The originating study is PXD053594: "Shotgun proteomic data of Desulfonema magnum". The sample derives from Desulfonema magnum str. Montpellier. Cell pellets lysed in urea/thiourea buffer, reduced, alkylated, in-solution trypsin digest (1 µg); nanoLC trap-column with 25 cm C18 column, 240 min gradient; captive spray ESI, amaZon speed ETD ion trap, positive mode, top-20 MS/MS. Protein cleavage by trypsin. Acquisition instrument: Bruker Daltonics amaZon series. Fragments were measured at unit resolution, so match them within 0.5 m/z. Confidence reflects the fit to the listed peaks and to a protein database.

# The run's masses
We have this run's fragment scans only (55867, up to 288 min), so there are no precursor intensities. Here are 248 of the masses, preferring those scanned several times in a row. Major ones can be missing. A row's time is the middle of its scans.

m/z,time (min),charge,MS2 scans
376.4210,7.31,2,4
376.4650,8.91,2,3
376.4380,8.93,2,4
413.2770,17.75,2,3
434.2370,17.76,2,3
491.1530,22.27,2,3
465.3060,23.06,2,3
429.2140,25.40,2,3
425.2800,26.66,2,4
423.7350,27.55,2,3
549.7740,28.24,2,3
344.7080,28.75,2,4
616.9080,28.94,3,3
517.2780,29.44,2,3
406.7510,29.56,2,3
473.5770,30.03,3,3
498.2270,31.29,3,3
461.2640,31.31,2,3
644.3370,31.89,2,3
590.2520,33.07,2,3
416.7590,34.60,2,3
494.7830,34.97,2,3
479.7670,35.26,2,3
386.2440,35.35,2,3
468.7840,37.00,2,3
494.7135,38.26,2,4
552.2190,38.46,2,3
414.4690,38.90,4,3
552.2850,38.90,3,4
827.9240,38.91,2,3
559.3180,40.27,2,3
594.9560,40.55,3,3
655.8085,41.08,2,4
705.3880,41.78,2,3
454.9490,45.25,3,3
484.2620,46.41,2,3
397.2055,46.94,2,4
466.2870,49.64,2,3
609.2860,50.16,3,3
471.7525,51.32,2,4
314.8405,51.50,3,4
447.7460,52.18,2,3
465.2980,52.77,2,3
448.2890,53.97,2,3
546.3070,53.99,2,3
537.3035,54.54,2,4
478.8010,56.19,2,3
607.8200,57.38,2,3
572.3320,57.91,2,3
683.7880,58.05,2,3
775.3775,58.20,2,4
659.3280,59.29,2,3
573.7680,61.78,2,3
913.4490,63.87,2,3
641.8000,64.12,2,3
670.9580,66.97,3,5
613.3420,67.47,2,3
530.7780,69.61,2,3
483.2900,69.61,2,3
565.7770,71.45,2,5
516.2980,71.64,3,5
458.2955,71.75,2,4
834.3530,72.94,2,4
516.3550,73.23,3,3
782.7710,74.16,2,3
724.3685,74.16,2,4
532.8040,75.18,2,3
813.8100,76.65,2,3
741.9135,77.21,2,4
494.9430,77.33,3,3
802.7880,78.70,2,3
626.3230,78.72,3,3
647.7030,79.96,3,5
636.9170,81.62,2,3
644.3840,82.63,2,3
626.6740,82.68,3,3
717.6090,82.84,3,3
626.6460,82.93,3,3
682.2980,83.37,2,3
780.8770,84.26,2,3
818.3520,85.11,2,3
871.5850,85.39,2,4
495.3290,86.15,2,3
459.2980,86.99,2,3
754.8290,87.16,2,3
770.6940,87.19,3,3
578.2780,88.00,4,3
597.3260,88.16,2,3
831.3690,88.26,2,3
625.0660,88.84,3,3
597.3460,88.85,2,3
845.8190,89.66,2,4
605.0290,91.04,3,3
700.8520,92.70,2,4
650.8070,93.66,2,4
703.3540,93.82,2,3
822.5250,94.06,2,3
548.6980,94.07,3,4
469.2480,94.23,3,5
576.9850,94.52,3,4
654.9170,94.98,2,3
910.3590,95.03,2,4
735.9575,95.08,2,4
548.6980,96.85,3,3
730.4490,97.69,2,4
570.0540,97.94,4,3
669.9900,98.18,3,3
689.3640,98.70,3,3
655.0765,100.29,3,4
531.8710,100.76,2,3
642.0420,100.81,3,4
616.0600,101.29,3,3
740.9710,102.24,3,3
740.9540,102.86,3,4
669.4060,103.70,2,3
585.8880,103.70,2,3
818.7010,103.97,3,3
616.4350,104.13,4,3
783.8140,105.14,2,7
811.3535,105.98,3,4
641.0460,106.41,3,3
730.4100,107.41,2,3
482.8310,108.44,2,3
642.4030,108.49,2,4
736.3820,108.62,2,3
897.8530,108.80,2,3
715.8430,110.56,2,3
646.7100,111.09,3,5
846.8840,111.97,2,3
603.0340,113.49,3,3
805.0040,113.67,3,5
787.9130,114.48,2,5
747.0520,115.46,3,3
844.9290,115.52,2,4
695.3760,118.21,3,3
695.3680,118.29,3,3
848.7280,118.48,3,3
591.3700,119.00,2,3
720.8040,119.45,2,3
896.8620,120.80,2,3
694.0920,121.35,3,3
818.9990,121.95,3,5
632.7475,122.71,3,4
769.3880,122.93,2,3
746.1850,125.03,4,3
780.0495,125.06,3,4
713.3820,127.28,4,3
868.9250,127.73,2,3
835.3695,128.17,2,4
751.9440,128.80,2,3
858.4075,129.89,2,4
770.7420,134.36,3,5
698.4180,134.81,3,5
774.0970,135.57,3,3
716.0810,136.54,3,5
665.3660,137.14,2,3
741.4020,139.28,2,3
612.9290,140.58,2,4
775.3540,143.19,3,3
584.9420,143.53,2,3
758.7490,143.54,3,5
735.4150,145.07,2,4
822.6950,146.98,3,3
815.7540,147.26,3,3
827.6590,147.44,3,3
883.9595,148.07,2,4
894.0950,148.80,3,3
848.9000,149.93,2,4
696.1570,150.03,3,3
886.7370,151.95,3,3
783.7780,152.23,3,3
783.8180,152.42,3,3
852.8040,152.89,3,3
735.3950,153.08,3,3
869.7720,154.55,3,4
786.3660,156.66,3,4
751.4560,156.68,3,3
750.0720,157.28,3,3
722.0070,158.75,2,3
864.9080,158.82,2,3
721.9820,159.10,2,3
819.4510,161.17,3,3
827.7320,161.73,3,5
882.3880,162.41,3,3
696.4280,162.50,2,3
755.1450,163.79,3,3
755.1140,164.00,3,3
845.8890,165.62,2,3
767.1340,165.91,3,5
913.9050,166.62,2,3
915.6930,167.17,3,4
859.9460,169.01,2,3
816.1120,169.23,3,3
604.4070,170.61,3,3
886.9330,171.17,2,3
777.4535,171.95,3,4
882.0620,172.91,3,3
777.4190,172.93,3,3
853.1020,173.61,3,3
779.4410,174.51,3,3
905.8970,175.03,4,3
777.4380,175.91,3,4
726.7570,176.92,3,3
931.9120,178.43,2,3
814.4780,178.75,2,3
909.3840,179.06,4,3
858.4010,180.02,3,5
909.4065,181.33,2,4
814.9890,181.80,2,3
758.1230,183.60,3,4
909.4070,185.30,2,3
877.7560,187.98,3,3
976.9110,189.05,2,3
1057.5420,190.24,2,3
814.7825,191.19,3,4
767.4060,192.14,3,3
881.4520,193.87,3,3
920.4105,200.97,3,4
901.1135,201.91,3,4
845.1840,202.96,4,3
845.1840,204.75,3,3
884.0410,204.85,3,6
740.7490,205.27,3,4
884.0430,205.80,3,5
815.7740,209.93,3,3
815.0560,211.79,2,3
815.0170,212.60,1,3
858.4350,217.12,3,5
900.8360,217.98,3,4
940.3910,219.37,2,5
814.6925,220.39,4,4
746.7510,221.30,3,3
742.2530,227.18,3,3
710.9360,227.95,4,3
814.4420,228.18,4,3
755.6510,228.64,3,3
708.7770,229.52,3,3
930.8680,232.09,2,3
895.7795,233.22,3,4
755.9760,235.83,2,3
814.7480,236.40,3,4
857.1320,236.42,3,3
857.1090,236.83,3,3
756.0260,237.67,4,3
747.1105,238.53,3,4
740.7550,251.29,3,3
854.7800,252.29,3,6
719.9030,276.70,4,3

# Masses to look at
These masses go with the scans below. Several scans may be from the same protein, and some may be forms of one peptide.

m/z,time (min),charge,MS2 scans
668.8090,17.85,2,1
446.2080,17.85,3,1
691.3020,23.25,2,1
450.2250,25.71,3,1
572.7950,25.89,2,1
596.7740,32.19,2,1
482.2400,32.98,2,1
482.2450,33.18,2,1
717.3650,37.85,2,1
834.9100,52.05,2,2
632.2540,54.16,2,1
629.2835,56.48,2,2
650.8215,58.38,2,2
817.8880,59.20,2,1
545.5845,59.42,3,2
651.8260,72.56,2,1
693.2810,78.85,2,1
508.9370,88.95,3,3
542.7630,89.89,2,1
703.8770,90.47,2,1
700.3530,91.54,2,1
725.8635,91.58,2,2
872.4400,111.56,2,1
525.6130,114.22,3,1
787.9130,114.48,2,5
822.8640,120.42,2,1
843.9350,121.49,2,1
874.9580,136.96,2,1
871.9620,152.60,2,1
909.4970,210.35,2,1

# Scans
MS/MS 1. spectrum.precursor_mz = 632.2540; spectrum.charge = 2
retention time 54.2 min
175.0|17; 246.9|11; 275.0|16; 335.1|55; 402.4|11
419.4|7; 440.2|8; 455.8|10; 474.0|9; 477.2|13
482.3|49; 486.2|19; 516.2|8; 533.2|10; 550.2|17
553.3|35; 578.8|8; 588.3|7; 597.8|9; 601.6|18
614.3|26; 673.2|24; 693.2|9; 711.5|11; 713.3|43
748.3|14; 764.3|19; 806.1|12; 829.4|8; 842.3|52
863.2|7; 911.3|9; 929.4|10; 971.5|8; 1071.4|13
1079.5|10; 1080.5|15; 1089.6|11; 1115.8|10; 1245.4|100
Labelled peaks:
175.0,y1 +R
335.1,y2 +C(cam)
482.3,y3 +F
553.3,y4 +A
713.3,y5 +C(cam)
842.3,y6 +E
971.5,y7 +E
486.2,y7²⁺
929.4,b7
1089.6,b8 +C(cam)
477.2,y7-H2O²⁺
275.0,b2-H2O
533.2,b4-H2O
693.2,b5-H2O
764.3,b6-H2O
911.3,b7-H2O
1071.4,b8-H2O
Call: EYEEC(cam)AFC(cam)R (prob. 0.99)
Source protein: 4Fe-4S ferredoxin (bamC, A0A975BSD0)

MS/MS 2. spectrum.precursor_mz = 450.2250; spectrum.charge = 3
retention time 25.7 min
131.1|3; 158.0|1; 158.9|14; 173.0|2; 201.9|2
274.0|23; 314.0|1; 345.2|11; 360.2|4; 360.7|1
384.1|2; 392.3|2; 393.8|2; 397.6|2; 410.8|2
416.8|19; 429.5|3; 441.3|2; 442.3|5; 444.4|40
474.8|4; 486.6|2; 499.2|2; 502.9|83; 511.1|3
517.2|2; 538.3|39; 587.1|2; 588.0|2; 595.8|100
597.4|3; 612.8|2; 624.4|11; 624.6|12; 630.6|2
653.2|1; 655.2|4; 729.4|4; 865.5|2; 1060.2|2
Labelled peaks:
360.2,y6²⁺
502.9,y9²⁺ +GDL
538.3,y10²⁺ +A
595.8,y11²⁺ +D
624.6,y12²⁺ +G
158.9,b2 +TG
274.0,b3 +D
345.2,b4 +A
517.2,b6 +GD
384.1,b5-H2O
131.1,a2
416.8,y7²⁺ or y12³⁺
444.4,precursor-H2O³⁺
Call: TGDAGDLGETTRR (prob. 0.99)
Source protein: Electron transfer flavoprotein (dnm_006980, A0A975BGC6)

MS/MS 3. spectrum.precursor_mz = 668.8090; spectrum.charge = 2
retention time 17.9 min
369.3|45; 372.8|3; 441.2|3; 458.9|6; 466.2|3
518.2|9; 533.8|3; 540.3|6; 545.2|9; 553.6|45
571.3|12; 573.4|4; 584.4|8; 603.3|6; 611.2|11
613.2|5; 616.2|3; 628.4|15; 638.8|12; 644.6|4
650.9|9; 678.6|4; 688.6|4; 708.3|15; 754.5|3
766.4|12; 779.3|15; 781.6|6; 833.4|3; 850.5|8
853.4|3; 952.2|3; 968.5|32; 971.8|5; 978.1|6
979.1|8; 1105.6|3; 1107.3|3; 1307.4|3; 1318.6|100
Labelled peaks:
369.3,y3 +HGR
571.3,y5 +SD
708.3,y6 +H
779.3,y7 +A
850.5,y8 +A
518.2,y11²⁺ +GGA
603.3,y13²⁺ +VA
766.4,b9
853.4,b10 +S
968.5,b11 +D
1105.6,b12 +H
466.2,y4-H2O
833.4,y8-NH3
540.3,b7-H2O
611.2,b8-H2O
553.6,b12²⁺ or y12²⁺
Call: MVAGGAAAHSDHGR (prob. 0.99)
Source protein: Carbon monoxide dehydrogenase (cdhA1, A0A975BHE3)

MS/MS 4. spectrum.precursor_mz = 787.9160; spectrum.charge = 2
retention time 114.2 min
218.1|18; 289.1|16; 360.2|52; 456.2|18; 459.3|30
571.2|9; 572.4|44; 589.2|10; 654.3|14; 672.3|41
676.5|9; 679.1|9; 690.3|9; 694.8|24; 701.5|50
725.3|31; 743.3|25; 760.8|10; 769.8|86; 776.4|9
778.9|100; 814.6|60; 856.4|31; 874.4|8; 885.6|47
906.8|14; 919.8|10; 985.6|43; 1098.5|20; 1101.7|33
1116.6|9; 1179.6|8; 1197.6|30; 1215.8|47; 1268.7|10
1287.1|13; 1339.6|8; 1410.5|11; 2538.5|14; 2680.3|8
Labelled peaks:
218.1,y2 +AK
289.1,y3 +A
360.2,y4 +A
459.3,y5 +V
572.4,y6 +L
701.5,y7 +E
814.6,y8 +L
885.6,y9 +A
1101.7,y11 +DT
694.8,y14²⁺ +TAD
589.2,b6
690.3,b7 +T
874.4,b9 +AL
1116.6,b11 +EL
1215.8,b12 +V
456.2,b5-H2O
571.2,b6-H2O
672.3,b7-H2O
743.3,b8-H2O
856.4,b9-H2O
1098.5,b11-H2O
1197.6,b12-H2O
1268.7,b13-H2O
1339.6,b14-H2O
778.9,precursor-H2O²⁺
Call: EGTADDTALELVAAAK (prob. 0.99)
Source protein: Electron transfer flavoprotein (dnm_006980, A0A975BGC6)

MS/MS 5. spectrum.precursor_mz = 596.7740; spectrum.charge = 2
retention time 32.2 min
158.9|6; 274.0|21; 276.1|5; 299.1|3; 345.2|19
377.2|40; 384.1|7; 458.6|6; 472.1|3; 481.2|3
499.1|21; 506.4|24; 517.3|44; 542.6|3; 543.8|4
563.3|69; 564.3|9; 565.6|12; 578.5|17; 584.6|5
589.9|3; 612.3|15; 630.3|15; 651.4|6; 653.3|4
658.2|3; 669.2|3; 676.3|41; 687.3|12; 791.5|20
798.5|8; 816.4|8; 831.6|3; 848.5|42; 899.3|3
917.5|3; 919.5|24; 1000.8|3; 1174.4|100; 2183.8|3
Against scan 2, this peptide measures about 156.12 Da lighter. Recurring here: scan 2's b2, b3, b4 and b6.
Labelled peaks:
276.1,y2 +TR
377.2,y3 +T
506.4,y4 +E
563.3,y5 +G
676.3,y6 +L
791.5,y7 +D
848.5,y8 +G
919.5,y9 +A
158.9,b2 +TG
274.0,b3 +D
345.2,b4 +A
517.3,b6 +GD
630.3,b7 +L
687.3,b8 +G
816.4,b9 +E
917.5,b10 +T
658.2,y6-H2O
831.6,y8-NH3
384.1,b5-H2O
499.1,b6-H2O
612.3,b7-H2O
669.2,b8-H2O
798.5,b9-H2O
899.3,b10-H2O
564.3,y5 isotope
Call: TGDAGDLGETTR (prob. 0.99)
Source protein: Electron transfer flavoprotein (dnm_006980, A0A975BGC6)

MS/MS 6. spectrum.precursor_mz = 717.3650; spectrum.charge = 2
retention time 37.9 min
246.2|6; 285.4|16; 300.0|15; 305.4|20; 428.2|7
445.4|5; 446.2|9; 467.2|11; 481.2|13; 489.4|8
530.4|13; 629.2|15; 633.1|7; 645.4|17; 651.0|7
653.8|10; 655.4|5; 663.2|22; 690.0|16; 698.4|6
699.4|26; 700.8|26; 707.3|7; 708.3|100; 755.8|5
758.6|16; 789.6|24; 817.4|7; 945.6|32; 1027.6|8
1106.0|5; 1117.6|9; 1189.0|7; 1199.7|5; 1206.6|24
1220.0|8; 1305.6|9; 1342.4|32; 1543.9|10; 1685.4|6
Labelled peaks:
246.2,y2 +AR
645.4,y6
817.4,y8 +TA
945.6,y10 +GA
1305.6,y13 +SLC(cam)
653.8,y13²⁺
489.4,b4
789.6,b8
1117.6,b11 +NTI
698.4,y7-H2O
699.4,y7-NH3
708.3,precursor-H2O²⁺
Call: KSLC(cam)GATANTIAAR (prob. 0.99)
Source protein: Carbon monoxide dehydrogenase (cdhA1, A0A975BHE3)

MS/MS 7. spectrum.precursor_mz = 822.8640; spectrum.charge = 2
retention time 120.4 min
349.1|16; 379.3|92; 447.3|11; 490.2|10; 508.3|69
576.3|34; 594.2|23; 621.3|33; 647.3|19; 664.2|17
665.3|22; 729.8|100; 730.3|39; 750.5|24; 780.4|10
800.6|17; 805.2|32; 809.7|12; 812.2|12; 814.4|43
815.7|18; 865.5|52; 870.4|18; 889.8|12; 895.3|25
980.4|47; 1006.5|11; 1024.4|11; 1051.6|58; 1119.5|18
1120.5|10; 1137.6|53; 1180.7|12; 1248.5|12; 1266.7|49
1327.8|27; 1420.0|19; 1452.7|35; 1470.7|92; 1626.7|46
Labelled peaks:
379.3,y3 +GFR
508.3,y4 +E
621.3,y5 +I
750.5,y6 +E
865.5,y7 +D
980.4,y8 +D
1051.6,y9 +A
1180.7,y10 +E
1327.8,y11 +F
664.2,y11²⁺
729.8,y12²⁺ +M
594.2,b5
665.3,b6 +A
780.4,b7 +D
895.3,b8 +D
1024.4,b9 +E
1137.6,b10 +I
1266.7,b11 +E
1470.7,b13 +GF
490.2,y4-H2O
447.3,b4-H2O
576.3,b5-H2O
647.3,b6-H2O
1006.5,b9-H2O
1119.5,b10-H2O
1248.5,b11-H2O
1452.7,b13-H2O
1120.5,b10-H2O isotope
Call: SVMFEADDEIEGFR (prob. 0.99)
Source protein: Cadherin domain-containing protein, DUF4347 (dnm_038860, A0A975BLU0)

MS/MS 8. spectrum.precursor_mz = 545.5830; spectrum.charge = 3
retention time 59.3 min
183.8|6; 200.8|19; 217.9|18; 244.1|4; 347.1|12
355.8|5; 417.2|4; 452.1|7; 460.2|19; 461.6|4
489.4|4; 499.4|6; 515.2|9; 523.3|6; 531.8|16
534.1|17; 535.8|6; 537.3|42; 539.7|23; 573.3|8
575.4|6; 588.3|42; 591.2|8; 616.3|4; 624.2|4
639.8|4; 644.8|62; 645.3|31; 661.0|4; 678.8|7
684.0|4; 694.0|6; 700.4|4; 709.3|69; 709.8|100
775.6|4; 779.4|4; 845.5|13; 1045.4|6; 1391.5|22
Labelled peaks:
244.1,y2 +PK
531.8,y9²⁺
588.3,y10²⁺ +I
644.8,y11²⁺ +I
709.8,y12²⁺ +E
217.9,b2 +GC(cam)
347.1,b3 +E
460.2,b4 +I
573.3,b5 +I
1391.5,b12
1045.4,y9-NH3
700.4,y12-H2O²⁺
539.7,precursor-H2O³⁺
Call: GC(cam)EIIC(cam)SAYHAEPK (prob. 0.90)
Source protein: 4Fe-4S ferredoxin (bamC, A0A975BSD0)

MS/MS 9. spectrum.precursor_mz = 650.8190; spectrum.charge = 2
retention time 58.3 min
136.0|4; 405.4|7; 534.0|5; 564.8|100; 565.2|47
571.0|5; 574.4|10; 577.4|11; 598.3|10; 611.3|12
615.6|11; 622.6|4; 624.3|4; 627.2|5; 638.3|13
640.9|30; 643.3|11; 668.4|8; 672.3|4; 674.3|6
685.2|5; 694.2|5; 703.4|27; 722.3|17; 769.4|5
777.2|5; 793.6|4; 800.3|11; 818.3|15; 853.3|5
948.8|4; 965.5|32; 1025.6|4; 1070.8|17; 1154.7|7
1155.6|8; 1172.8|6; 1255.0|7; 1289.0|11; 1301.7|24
Labelled peaks:
574.4,y5
703.4,y6 +E
818.3,y7 +D
965.5,y8 +F
564.8,y9²⁺ +Y
622.6,y10²⁺ +D
598.3,b5
1025.6,b9
1154.7,b10 +E
685.2,y6-H2O
800.3,y7-H2O
136.0,Y immonium
Call: GDYFDEGKLEK (prob. 0.99)
Source protein: Cadherin domain-containing protein, DUF4347 (dnm_038860, A0A975BLU0)

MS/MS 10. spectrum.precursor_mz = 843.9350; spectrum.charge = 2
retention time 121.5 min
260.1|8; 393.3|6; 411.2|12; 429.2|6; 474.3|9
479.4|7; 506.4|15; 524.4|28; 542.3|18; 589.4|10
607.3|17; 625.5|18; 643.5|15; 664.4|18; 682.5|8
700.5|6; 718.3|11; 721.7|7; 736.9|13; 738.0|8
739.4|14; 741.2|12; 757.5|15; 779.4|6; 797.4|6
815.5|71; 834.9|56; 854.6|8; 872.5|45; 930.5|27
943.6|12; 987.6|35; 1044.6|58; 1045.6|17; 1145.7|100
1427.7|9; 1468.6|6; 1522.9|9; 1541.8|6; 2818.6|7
Labelled peaks:
260.1,y2 +LK
474.3,y4 +DV
718.3,y6 +DE
815.5,y7 +P
930.5,y8 +D
987.6,y9 +G
1044.6,y10 +G
1145.7,y11 +T
736.9,y14²⁺ +LTI
429.2,b4
542.3,b5 +I
643.5,b6 +T
700.5,b7 +G
757.5,b8 +G
872.5,b9 +D
1427.7,b14
797.4,y7-H2O
411.2,b4-H2O
524.4,b5-H2O
625.5,b6-H2O
682.5,b7-H2O
739.4,b8-H2O
854.6,b9-H2O
1522.9,b15-H2O
834.9,precursor-H2O²⁺
1045.6,y10 isotope
Call: LTLTITGGDPDEDVLK (prob. 0.99)
Source protein: Cadherin domain-containing protein, DUF4347 (dnm_038860, A0A975BLU0)

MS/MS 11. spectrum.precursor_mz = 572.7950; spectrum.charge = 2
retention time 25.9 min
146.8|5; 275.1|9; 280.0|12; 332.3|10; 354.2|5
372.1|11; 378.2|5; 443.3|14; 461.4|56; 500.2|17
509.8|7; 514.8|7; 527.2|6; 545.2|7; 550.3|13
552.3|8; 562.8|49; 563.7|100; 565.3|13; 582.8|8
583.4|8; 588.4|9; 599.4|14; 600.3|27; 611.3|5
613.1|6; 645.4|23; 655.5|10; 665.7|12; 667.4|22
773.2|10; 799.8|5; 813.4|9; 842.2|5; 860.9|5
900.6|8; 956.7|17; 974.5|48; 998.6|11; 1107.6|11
Labelled peaks:
332.3,y3 +NAK
461.4,y4 +E
645.4,y6 +AI
773.2,y7 +Q
974.5,y9 +NS
372.1,b4
500.2,b5 +Q
813.4,b8 +AIE
998.6,b10 +NA
443.3,y4-H2O
378.2,y7-H2O²⁺
354.2,b4-H2O
667.4,b7-NH3
563.7,precursor-H2O²⁺
Call: VANSQAIENAK (prob. 0.99)
Source protein: Uncharacterized protein (dnm_072640, A0A975GRN2)

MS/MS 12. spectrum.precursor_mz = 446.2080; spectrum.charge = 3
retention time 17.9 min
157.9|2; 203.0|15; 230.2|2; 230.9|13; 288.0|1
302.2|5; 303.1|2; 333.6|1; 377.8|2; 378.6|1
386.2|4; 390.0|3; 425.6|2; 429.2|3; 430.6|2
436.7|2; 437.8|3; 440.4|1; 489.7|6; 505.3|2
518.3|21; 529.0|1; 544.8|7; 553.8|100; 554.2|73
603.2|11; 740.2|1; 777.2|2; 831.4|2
Labelled peaks:
425.6,y8²⁺
489.7,y10²⁺ +GA
518.3,y11²⁺ +G
554.2,y12²⁺ +A
603.2,y13²⁺ +V
230.9,b2 +MV
302.2,b3 +A
203.0,a2
Call: MVAGGAAAHSDHGR (prob. 0.90)
Source protein: Carbon monoxide dehydrogenase (cdhA1, A0A975BHE3)

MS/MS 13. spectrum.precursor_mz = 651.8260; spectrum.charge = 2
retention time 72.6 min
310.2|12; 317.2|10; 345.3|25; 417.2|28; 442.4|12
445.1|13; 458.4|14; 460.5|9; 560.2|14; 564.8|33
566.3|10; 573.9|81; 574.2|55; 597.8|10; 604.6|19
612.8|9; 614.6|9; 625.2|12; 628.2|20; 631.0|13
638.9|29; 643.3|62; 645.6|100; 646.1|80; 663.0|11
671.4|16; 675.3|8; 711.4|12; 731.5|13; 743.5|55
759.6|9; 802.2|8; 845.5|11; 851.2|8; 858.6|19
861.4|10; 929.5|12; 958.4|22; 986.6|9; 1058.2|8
Labelled peaks:
345.3,y3 +VAR
458.4,y4 +I
743.5,y7 +GDI
858.6,y8 +D
929.5,y9 +A
986.6,y10 +G
573.9,y11²⁺ +C(cam)
317.2,b3 +GVC(cam)
445.1,b5 +GA
560.2,b6 +D
845.5,b9 +GDI
958.4,b10 +I
417.2,a5
643.3,precursor-H2O²⁺
Call: GVC(cam)GADGDIIVAR (prob. 0.98)
Source protein: Carbon monoxide dehydrogenase (cooS, A0A975GQA3)

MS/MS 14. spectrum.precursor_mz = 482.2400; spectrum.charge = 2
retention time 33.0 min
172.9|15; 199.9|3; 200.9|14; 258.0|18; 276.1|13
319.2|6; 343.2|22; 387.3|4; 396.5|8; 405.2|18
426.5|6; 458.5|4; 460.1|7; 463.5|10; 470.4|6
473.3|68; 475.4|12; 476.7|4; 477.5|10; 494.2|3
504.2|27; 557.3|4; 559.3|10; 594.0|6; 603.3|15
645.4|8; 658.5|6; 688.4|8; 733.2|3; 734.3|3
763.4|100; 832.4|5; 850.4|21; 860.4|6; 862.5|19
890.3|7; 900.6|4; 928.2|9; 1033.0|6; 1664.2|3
Labelled peaks:
276.1,y2 +EK
405.2,y3 +E
504.2,y4 +V
603.3,y5 +V
763.4,y6 +C(cam)
850.4,y7 +S
460.1,b4
559.3,b5 +V
688.4,b6 +E
387.3,y3-H2O
832.4,y7-H2O
343.2,b3-H2O
473.3,precursor-H2O²⁺
Call: ISC(cam)VVEEK (prob. 0.99)
Source protein: Aspartokinase (lysC, A0A975GLU2)

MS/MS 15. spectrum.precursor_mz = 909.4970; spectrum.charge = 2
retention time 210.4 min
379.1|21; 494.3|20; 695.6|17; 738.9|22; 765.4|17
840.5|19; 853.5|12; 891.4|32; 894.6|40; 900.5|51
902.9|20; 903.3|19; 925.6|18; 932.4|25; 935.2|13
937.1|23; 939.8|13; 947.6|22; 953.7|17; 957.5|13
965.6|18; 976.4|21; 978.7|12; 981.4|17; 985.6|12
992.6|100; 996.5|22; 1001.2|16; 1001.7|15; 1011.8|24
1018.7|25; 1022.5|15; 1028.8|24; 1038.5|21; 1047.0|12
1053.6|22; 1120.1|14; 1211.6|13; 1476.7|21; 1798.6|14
Labelled peaks:
379.1,y3 +TMK
494.3,y4 +D
765.4,y7 +SAI
992.6,y9 +VQ
925.6,b8
1053.6,b9 +Q
1211.6,b11 +SA
900.5,precursor-H2O²⁺
Call: EELLDIIVQSAIDTMK (prob. 0.90)
Source protein: GAF domain-containing protein (dnm_047760, A0A975BN32)

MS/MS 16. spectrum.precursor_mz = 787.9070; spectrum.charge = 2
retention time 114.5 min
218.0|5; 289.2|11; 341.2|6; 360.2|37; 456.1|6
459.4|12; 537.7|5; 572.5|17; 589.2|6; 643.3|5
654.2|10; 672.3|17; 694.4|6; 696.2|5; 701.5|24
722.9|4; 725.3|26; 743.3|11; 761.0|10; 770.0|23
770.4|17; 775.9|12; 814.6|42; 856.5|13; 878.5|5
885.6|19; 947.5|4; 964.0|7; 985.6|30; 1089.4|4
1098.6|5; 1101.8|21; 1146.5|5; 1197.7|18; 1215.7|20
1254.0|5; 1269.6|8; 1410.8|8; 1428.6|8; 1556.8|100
Same precursor as scan 4 and at about the same time. Recurring here: scan 4's y3, y4, y5, y6, y7, y8, y9 and y11.
Labelled peaks:
289.2,y3 +AAK
360.2,y4 +A
459.4,y5 +V
572.5,y6 +L
701.5,y7 +E
814.6,y8 +L
885.6,y9 +A
1101.8,y11 +DT
589.2,b6
1215.7,b12
1428.6,b15 +AAA
341.2,b4-H2O
456.1,b5-H2O
672.3,b7-H2O
743.3,b8-H2O
856.5,b9-H2O
985.6,b10-H2O
1098.6,b11-H2O
1197.7,b12-H2O
1410.8,b15-H2O
Call: EGTADDTALELVAAAK (prob. 0.99)
Source protein: Electron transfer flavoprotein (dnm_006980, A0A975BGC6)

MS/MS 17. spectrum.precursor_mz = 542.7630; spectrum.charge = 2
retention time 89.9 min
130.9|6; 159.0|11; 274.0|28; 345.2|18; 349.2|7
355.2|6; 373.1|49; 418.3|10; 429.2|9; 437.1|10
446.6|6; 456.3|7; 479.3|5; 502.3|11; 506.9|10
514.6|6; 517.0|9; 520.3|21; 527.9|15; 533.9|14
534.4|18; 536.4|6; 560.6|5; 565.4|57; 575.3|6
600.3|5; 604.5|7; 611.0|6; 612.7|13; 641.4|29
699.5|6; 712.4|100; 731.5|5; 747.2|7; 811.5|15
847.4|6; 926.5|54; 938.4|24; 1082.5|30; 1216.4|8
Labelled peaks:
418.3,y4
565.4,y5 +F
712.4,y6 +F
811.5,y7 +V
926.5,y8 +D
159.0,b2 +SA
274.0,b3 +D
373.1,b4 +V
520.3,b5 +F
938.4,b9
355.2,b4-H2O
502.3,b5-H2O
345.2,a4
533.9,precursor-H2O²⁺
Call: SADVFFDGVK (prob. 0.99)
Source protein: Cadherin domain-containing protein, DUF4347 (dnm_038860, A0A975BLU0)

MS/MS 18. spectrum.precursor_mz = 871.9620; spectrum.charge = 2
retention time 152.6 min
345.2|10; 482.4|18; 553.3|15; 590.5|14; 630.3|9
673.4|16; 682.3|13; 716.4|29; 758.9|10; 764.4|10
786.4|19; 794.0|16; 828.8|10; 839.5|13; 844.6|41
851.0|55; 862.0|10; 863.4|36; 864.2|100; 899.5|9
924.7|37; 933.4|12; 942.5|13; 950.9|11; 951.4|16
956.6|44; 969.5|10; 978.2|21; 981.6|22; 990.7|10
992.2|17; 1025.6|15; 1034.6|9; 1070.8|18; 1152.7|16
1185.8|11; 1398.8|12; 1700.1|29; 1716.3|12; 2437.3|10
Labelled peaks:
482.4,y4
553.3,y5 +A
682.3,y6 +E
981.6,y9 +DIA
758.9,y14²⁺
590.5,b5
990.7,b9
1034.6,y10-H2O
673.4,b6-H2O
863.4,precursor-H2O²⁺
Call: ILHILTADIAEAFGMK (prob. 0.90)
Source protein: GAF domain-containing protein (dnm_047760, A0A975BN32)

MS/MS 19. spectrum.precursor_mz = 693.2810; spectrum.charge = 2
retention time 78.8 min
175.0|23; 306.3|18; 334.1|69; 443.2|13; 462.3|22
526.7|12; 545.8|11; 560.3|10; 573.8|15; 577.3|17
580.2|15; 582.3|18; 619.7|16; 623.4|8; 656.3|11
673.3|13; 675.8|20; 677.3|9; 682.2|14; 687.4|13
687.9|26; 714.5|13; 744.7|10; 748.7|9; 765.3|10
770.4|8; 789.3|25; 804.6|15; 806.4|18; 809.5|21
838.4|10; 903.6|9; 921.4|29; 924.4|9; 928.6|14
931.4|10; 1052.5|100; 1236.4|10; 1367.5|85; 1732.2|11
Labelled peaks:
175.0,y1 +R
462.3,y4 +GTE
577.3,y5 +D
806.4,y7 +DN
921.4,y8 +D
1052.5,y9 +M
526.7,y9²⁺
619.7,y10²⁺ +W
334.1,b2 +FW
580.2,b4 +MD
809.5,b6 +DN
924.4,b7 +D
560.3,y5-NH3
673.3,y6-H2O
789.3,y7-NH3
677.3,b5-H2O
306.3,a2
Call: FWMDDNDGTER (prob. 0.99)
Source protein: Cadherin domain-containing protein, DUF4347 (dnm_038860, A0A975BLU0)

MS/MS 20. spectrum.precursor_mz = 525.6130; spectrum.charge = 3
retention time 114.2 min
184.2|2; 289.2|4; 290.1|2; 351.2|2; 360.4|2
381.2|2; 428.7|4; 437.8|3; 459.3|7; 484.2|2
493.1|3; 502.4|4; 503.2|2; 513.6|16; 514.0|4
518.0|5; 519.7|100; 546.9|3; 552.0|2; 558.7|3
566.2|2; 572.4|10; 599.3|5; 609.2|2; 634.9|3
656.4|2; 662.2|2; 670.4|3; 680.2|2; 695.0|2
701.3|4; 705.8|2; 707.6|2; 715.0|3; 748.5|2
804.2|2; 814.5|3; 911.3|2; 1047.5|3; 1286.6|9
The same neutral mass as scan 4, in a different charge state and at about the same time. Recurring here: that scan's y3, y5, y6, y7 and y8.
Labelled peaks:
289.2,y3 +AAK
459.3,y5 +VA
572.4,y6 +L
701.3,y7 +E
351.2,y7²⁺
814.5,y8 +L
437.8,b9²⁺
502.4,b10²⁺ +E
558.7,b11²⁺ +L
1286.6,b13 +VA
428.7,b9-H2O²⁺
493.1,b10-H2O²⁺
599.3,b12-H2O²⁺
634.9,b13-H2O²⁺
670.4,b14-H2O²⁺
519.7,precursor-H2O³⁺
Call: EGTADDTALELVAAAK (prob. 0.99)
Source protein: Electron transfer flavoprotein (dnm_006980, A0A975BGC6)

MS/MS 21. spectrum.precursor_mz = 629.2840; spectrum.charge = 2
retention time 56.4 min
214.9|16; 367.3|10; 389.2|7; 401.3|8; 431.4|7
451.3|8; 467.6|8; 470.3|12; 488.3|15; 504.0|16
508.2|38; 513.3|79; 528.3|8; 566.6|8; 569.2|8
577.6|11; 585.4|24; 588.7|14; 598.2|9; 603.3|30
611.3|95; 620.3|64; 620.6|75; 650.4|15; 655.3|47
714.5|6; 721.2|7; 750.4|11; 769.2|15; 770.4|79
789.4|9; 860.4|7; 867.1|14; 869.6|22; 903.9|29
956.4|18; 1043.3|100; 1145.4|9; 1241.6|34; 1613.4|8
Labelled peaks:
451.3,y4
508.2,y5 +G
655.3,y6 +F
770.4,y7 +D
869.6,y8 +V
956.4,y9 +S
1043.3,y10 +S
389.2,b4
488.3,b5 +V
603.3,b6 +D
750.4,b7 +F
513.3,y10-H2O²⁺
470.3,b5-H2O
585.4,b6-H2O
789.4,b8-H2O
620.6,precursor-H2O²⁺
Call: LTSSVDFGSGC(cam)K (prob. 0.99)
Source protein: Uncharacterized protein (dnm_041490, A0A975GPP1)

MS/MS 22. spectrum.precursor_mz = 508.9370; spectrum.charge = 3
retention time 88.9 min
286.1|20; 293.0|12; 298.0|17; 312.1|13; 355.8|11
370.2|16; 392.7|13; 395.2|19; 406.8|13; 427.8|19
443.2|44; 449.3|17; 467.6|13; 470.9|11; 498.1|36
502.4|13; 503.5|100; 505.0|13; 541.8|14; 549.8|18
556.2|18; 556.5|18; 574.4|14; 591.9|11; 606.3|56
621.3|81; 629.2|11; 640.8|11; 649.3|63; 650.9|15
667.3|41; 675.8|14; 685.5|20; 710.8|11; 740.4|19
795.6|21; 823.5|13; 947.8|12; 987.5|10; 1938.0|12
Labelled peaks:
312.1,y2 +HR
443.2,y3 +M
556.5,y4 +I
685.5,y5 +E
392.7,y6²⁺ +V
449.3,y7²⁺ +I
591.9,y9²⁺ +RE
395.2,y9³⁺
649.3,y10²⁺ +D
541.8,b9²⁺
675.8,b11²⁺ +MH
505.0,y8-H2O²⁺
823.5,b7-NH3
Call: NIDREIVEIMHR (prob. 0.99)
Source protein: Carbon monoxide dehydrogenase (cdhA1, A0A975BHE3)

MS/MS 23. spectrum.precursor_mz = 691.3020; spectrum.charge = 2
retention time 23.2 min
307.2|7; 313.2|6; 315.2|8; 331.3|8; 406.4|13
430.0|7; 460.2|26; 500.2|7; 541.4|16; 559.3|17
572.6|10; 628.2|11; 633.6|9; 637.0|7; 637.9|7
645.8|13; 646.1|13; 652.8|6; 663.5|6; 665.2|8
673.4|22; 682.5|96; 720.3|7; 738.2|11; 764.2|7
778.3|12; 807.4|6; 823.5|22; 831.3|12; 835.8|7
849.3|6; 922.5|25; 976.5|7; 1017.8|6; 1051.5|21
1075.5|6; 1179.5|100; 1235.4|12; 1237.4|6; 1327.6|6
Labelled peaks:
307.2,y2 +C(cam)K
406.4,y3 +V
663.5,y5 +EQ
823.5,y6 +C(cam)
922.5,y7 +V
1051.5,y8 +E
1179.5,y9 +K
331.3,b3 +SDK
460.2,b4 +E
559.3,b5 +V
976.5,b8 +C(cam)EQ
1075.5,b9 +V
1235.4,b10 +C(cam)
313.2,b3-H2O
541.4,b5-H2O
831.3,b7-NH3
682.5,precursor-H2O²⁺
Call: SDKEVC(cam)EQVC(cam)K (prob. 0.99)
Source protein: Double Cache 2 domain-containing protein (dnm_043390, A0A975BMP2)

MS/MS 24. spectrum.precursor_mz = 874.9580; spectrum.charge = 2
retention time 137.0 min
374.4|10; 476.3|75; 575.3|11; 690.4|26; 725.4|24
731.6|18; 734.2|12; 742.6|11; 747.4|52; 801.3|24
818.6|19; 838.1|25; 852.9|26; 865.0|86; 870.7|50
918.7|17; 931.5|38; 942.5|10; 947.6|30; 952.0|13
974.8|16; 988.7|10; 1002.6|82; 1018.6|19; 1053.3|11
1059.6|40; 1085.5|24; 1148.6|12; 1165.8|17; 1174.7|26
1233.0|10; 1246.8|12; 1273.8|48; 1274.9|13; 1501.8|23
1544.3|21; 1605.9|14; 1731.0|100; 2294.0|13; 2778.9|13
Labelled peaks:
476.3,y4
575.3,y5 +V
690.4,y6 +D
747.4,y7 +G
818.6,y8 +A
947.6,y9 +E
1018.6,y10 +A
1246.8,y12 +VE
731.6,b6
931.5,b8 +AE
1002.6,b9 +A
1059.6,b10 +G
1174.7,b11 +D
1273.8,b12 +V
1501.8,b14 +DI
1274.9,b12 isotope
Call: FLEIVEAEAGDVDITK (prob. 0.99)
Source protein: Electron transfer flavoprotein (dnm_006980, A0A975BGC6)

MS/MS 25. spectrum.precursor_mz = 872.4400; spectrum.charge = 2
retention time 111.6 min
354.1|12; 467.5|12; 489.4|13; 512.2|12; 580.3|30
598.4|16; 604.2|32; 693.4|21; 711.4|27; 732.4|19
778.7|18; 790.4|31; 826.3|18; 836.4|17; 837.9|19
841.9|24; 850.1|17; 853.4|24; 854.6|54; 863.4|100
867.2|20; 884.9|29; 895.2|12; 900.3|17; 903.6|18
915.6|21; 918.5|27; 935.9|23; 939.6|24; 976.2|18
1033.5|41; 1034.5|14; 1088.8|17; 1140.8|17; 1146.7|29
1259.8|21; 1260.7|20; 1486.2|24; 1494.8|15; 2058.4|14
Labelled peaks:
489.4,y4
604.2,y5 +D
790.4,y7 +GE
918.5,y8 +Q
1033.5,y9 +D
1146.7,y10 +L
1259.8,y11 +L
598.4,b7
711.4,b8 +L
826.3,b9 +D
1140.8,b12 +QGE
354.1,b5-H2O
580.3,b7-H2O
693.4,b8-H2O
863.4,precursor-H2O²⁺
1034.5,y9 isotope
1260.7,y11 isotope
Call: EGGGAILLDQGEDGWAR (prob. 0.90)
Source protein: Cadherin domain-containing protein, DUF4347 (dnm_038860, A0A975BLU0)

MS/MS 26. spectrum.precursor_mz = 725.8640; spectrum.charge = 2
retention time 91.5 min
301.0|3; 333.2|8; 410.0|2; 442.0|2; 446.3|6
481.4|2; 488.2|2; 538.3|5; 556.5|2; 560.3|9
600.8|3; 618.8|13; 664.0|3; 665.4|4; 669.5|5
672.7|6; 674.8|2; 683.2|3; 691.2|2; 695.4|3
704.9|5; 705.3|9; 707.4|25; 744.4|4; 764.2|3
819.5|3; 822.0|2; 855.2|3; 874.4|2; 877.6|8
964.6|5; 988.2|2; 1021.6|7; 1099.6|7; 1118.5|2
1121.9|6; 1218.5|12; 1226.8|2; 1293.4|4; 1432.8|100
Labelled peaks:
333.2,y3 +GEK
446.3,y4 +I
560.3,y5 +N
707.4,y6 +F
877.6,y8 +GI
964.6,y9 +S
1021.6,y10 +G
618.8,y13²⁺ +GGT
669.5,y14²⁺ +T
744.4,b9
1118.5,b12 +FNI
Call: ITGGTGSGIFNIGEK (prob. 0.99)
Source protein: Cadherin domain-containing protein, DUF4347 (dnm_038860, A0A975BLU0)

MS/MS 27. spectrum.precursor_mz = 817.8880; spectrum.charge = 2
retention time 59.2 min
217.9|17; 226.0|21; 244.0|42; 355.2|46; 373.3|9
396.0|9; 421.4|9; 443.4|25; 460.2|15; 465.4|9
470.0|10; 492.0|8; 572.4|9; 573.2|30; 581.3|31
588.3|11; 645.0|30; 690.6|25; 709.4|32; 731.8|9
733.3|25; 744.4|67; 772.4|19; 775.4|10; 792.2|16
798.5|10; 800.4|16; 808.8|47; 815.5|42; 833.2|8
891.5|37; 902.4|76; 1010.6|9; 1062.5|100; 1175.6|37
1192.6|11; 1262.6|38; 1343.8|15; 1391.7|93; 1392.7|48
The same neutral mass as scan 8, at another charge and at about the same time. The peaks in common include that scan's b2, b4, b5, b12, y2, y10²⁺, y11²⁺ and y12²⁺.
Labelled peaks:
244.0,y2 +PK
373.3,y3 +E
581.3,y5 +HA
744.4,y6 +Y
815.5,y7 +A
902.4,y8 +S
1062.5,y9 +C(cam)
1175.6,y10 +I
588.3,y10²⁺
645.0,y11²⁺ +I
709.4,y12²⁺ +E
217.9,b2 +GC(cam)
460.2,b4 +EI
573.2,b5 +I
733.3,b6 +C(cam)
891.5,b8 +SA
1262.6,b11 +YHA
1391.7,b12 +E
355.2,y3-H2O
798.5,y7-NH3
808.8,precursor-H2O²⁺
1392.7,b12 isotope
Call: GC(cam)EIIC(cam)SAYHAEPK (prob. 0.99)
Source protein: 4Fe-4S ferredoxin (bamC, A0A975BSD0)

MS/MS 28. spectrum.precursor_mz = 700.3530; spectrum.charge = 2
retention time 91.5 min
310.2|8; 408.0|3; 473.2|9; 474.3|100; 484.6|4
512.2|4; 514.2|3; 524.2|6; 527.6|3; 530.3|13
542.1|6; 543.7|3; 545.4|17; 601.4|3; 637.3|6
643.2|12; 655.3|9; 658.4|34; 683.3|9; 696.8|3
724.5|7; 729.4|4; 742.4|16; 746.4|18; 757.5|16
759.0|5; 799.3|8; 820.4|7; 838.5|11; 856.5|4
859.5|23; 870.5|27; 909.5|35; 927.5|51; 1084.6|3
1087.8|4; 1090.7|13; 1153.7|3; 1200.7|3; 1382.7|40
Labelled peaks:
310.2,y2 +YK
473.2,y3 +Y
601.4,y5 +AG
658.4,y6 +G
757.5,y7 +V
870.5,y8 +L
1084.6,y10 +DV
643.2,b6
742.4,b7 +V
799.3,b8 +G
927.5,b10 +AG
1090.7,b11 +Y
724.5,b7-H2O
909.5,b10-H2O
530.3,b5 or y4
Call: VTDDVLVGAGYYK (prob. 0.99)
Source protein: Double Cache 2 domain-containing protein (dnm_043390, A0A975BMP2)

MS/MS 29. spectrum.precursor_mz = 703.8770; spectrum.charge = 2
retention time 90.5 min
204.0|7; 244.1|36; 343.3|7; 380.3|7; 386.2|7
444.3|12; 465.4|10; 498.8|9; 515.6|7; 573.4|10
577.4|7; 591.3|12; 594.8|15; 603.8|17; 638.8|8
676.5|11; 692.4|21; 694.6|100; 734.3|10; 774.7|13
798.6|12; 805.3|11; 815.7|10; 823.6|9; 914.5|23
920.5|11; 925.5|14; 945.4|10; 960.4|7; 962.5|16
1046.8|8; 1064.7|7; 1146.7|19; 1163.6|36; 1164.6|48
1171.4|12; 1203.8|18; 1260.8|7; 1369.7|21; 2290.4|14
Labelled peaks:
244.1,y2 +PK
343.3,y3 +V
444.3,y4 +T
591.3,y5 +F
692.4,y6 +T
805.3,y7 +L
920.5,y8 +D
603.8,y11²⁺ +GQT
386.2,b4
1064.7,b10
1163.6,b11 +V
1260.8,b12 +P
573.4,y5-H2O
594.8,y11-H2O²⁺
945.4,b9-H2O
1146.7,b11-NH3
694.6,precursor-H2O²⁺
Call: AEGQTDLTFTVPK (prob. 0.99)
Source protein: Aspartokinase (lysC, A0A975GLU2)

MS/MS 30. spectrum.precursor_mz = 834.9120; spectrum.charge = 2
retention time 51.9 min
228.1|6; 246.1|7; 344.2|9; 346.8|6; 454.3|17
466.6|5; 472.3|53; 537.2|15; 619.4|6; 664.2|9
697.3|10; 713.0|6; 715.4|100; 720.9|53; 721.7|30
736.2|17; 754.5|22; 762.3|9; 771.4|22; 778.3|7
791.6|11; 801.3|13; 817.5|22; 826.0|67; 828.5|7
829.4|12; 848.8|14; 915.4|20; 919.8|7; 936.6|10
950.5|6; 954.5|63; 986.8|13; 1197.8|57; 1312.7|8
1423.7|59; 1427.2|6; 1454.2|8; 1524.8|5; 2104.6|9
Labelled peaks:
246.1,y2 +VK
715.4,y6
828.5,y7 +I
915.4,y8 +S
986.8,y9 +A
1197.8,y11 +PN
1312.7,y12 +D
720.9,y13²⁺ +K
778.3,y14²⁺ +D
472.3,b4
754.5,b7 +PNA
954.5,b9 +SI
1423.7,b13
762.3,b14²⁺ +V
344.2,y3-NH3
454.3,b4-H2O
936.6,b9-H2O
826.0,precursor-H2O²⁺
Call: IDKDPNASIPQEDVK (prob. 0.99)
Source protein: Cadherin domain-containing protein, DUF4347 (dnm_038860, A0A975BLU0)

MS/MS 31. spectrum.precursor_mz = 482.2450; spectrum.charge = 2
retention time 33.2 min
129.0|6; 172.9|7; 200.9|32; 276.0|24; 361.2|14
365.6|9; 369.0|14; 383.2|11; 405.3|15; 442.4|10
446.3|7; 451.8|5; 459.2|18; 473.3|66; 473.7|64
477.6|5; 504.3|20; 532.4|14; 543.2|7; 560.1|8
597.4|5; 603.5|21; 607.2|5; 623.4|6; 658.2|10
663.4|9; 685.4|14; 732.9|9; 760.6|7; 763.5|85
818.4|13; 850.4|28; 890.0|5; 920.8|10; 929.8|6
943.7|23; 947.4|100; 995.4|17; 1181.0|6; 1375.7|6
Same precursor as scan 14 and at about the same time. Recurring here: that scan's y2, y3, y4, y5, y6 and y7.
Labelled peaks:
276.0,y2 +EK
405.3,y3 +E
504.3,y4 +V
603.5,y5 +V
763.5,y6 +C(cam)
850.4,y7 +S
200.9,b2 +IS
361.2,b3 +C(cam)
129.0,y1-H2O
442.4,b4-H2O
473.3,precursor-H2O²⁺
Call: ISC(cam)VVEEK (prob. 0.99)
Source protein: Aspartokinase (lysC, A0A975GLU2)

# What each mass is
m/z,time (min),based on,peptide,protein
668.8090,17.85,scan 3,MVAGGAAAHSDHGR,cdhA1
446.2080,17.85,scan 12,MVAGGAAAHSDHGR,cdhA1
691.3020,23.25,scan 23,SDKEVC(cam)EQVC(cam)K,Double Cache 2 domain-containing protein (A0A975BMP2)
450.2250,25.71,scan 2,TGDAGDLGETTRR,Electron transfer flavoprotein (A0A975BGC6)
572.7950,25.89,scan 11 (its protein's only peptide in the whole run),VANSQAIENAK,Uncharacterized protein (A0A975GRN2) (rests on one peptide)
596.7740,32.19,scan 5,TGDAGDLGETTR,Electron transfer flavoprotein (A0A975BGC6)
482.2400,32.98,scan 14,ISC(cam)VVEEK,lysC
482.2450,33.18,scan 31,ISC(cam)VVEEK,lysC
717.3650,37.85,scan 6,KSLC(cam)GATANTIAAR,cdhA1
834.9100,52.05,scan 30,IDKDPNASIPQEDVK,"Cadherin domain-containing protein, DUF4347 (A0A975BLU0)"
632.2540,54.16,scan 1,EYEEC(cam)AFC(cam)R,bamC
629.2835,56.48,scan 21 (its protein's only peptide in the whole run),LTSSVDFGSGC(cam)K,Uncharacterized protein (A0A975GPP1) (rests on one peptide)
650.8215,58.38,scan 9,GDYFDEGKLEK,"Cadherin domain-containing protein, DUF4347 (A0A975BLU0)"
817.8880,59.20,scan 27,GC(cam)EIIC(cam)SAYHAEPK,bamC
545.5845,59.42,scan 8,GC(cam)EIIC(cam)SAYHAEPK,bamC
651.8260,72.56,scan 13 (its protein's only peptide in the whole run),GVC(cam)GADGDIIVAR,cooS (rests on one peptide)
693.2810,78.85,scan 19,FWMDDNDGTER,"Cadherin domain-containing protein, DUF4347 (A0A975BLU0)"
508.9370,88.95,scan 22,NIDREIVEIMHR,cdhA1
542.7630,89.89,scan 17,SADVFFDGVK,"Cadherin domain-containing protein, DUF4347 (A0A975BLU0)"
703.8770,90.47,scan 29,AEGQTDLTFTVPK,lysC
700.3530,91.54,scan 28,VTDDVLVGAGYYK,Double Cache 2 domain-containing protein (A0A975BMP2)
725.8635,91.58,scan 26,ITGGTGSGIFNIGEK,"Cadherin domain-containing protein, DUF4347 (A0A975BLU0)"
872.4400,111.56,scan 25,EGGGAILLDQGEDGWAR,"Cadherin domain-containing protein, DUF4347 (A0A975BLU0)"
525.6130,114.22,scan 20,EGTADDTALELVAAAK,Electron transfer flavoprotein (A0A975BGC6)
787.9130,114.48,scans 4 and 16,EGTADDTALELVAAAK,Electron transfer flavoprotein (A0A975BGC6)
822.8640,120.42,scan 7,SVMFEADDEIEGFR,"Cadherin domain-containing protein, DUF4347 (A0A975BLU0)"
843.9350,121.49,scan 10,LTLTITGGDPDEDVLK,"Cadherin domain-containing protein, DUF4347 (A0A975BLU0)"
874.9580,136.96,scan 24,FLEIVEAEAGDVDITK,Electron transfer flavoprotein (A0A975BGC6)
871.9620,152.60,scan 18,ILHILTADIAEAFGMK,GAF domain-containing protein (A0A975BN32)
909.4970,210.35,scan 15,EELLDIIVQSAIDTMK,GAF domain-containing protein (A0A975BN32)

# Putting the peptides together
- Scans 1, 8 and 27: 2 peptides of 4Fe-4S ferredoxin (bamC, A0A975BSD0). These scans cover residues 23-36 and 83-91 of its 177 residues.
- Scans 2, 4, 5, 16, 20 and 24: 4 peptides of Electron transfer flavoprotein (dnm_006980, A0A975BGC6). These scans cover residues 13-28 and 171-199 of its 319 residues.
- Scans 3, 6, 12 and 22: 3 peptides of Carbon monoxide dehydrogenase (cdhA1, A0A975BHE3). These scans cover residues 85-98, 103-116 and 210-221 of its 675 residues.
- Scans 7, 9, 10, 17, 19, 25, 26 and 30: 8 peptides of Cadherin domain-containing protein, DUF4347 (dnm_038860, A0A975BLU0). These scans cover residues 232-242, 423-437, 1074-1087, 1324-1339, 4653-4663, 4877-4893, 6093-6102 and 6540-6554 of its 6794 residues.
- Scans 14, 29 and 31: 2 peptides of Aspartokinase (lysC, A0A975GLU2). These scans cover residues 299-311 and 380-387 of its 406 residues.
- Scans 15 and 18: 2 peptides of GAF domain-containing protein (dnm_047760, A0A975BN32). These scans cover residues 25-40 and 191-206 of its 512 residues.
- Scans 23 and 28: 2 peptides of Double Cache 2 domain-containing protein (dnm_043390, A0A975BMP2). These scans cover residues 24-34 and 137-149 of its 149 residues.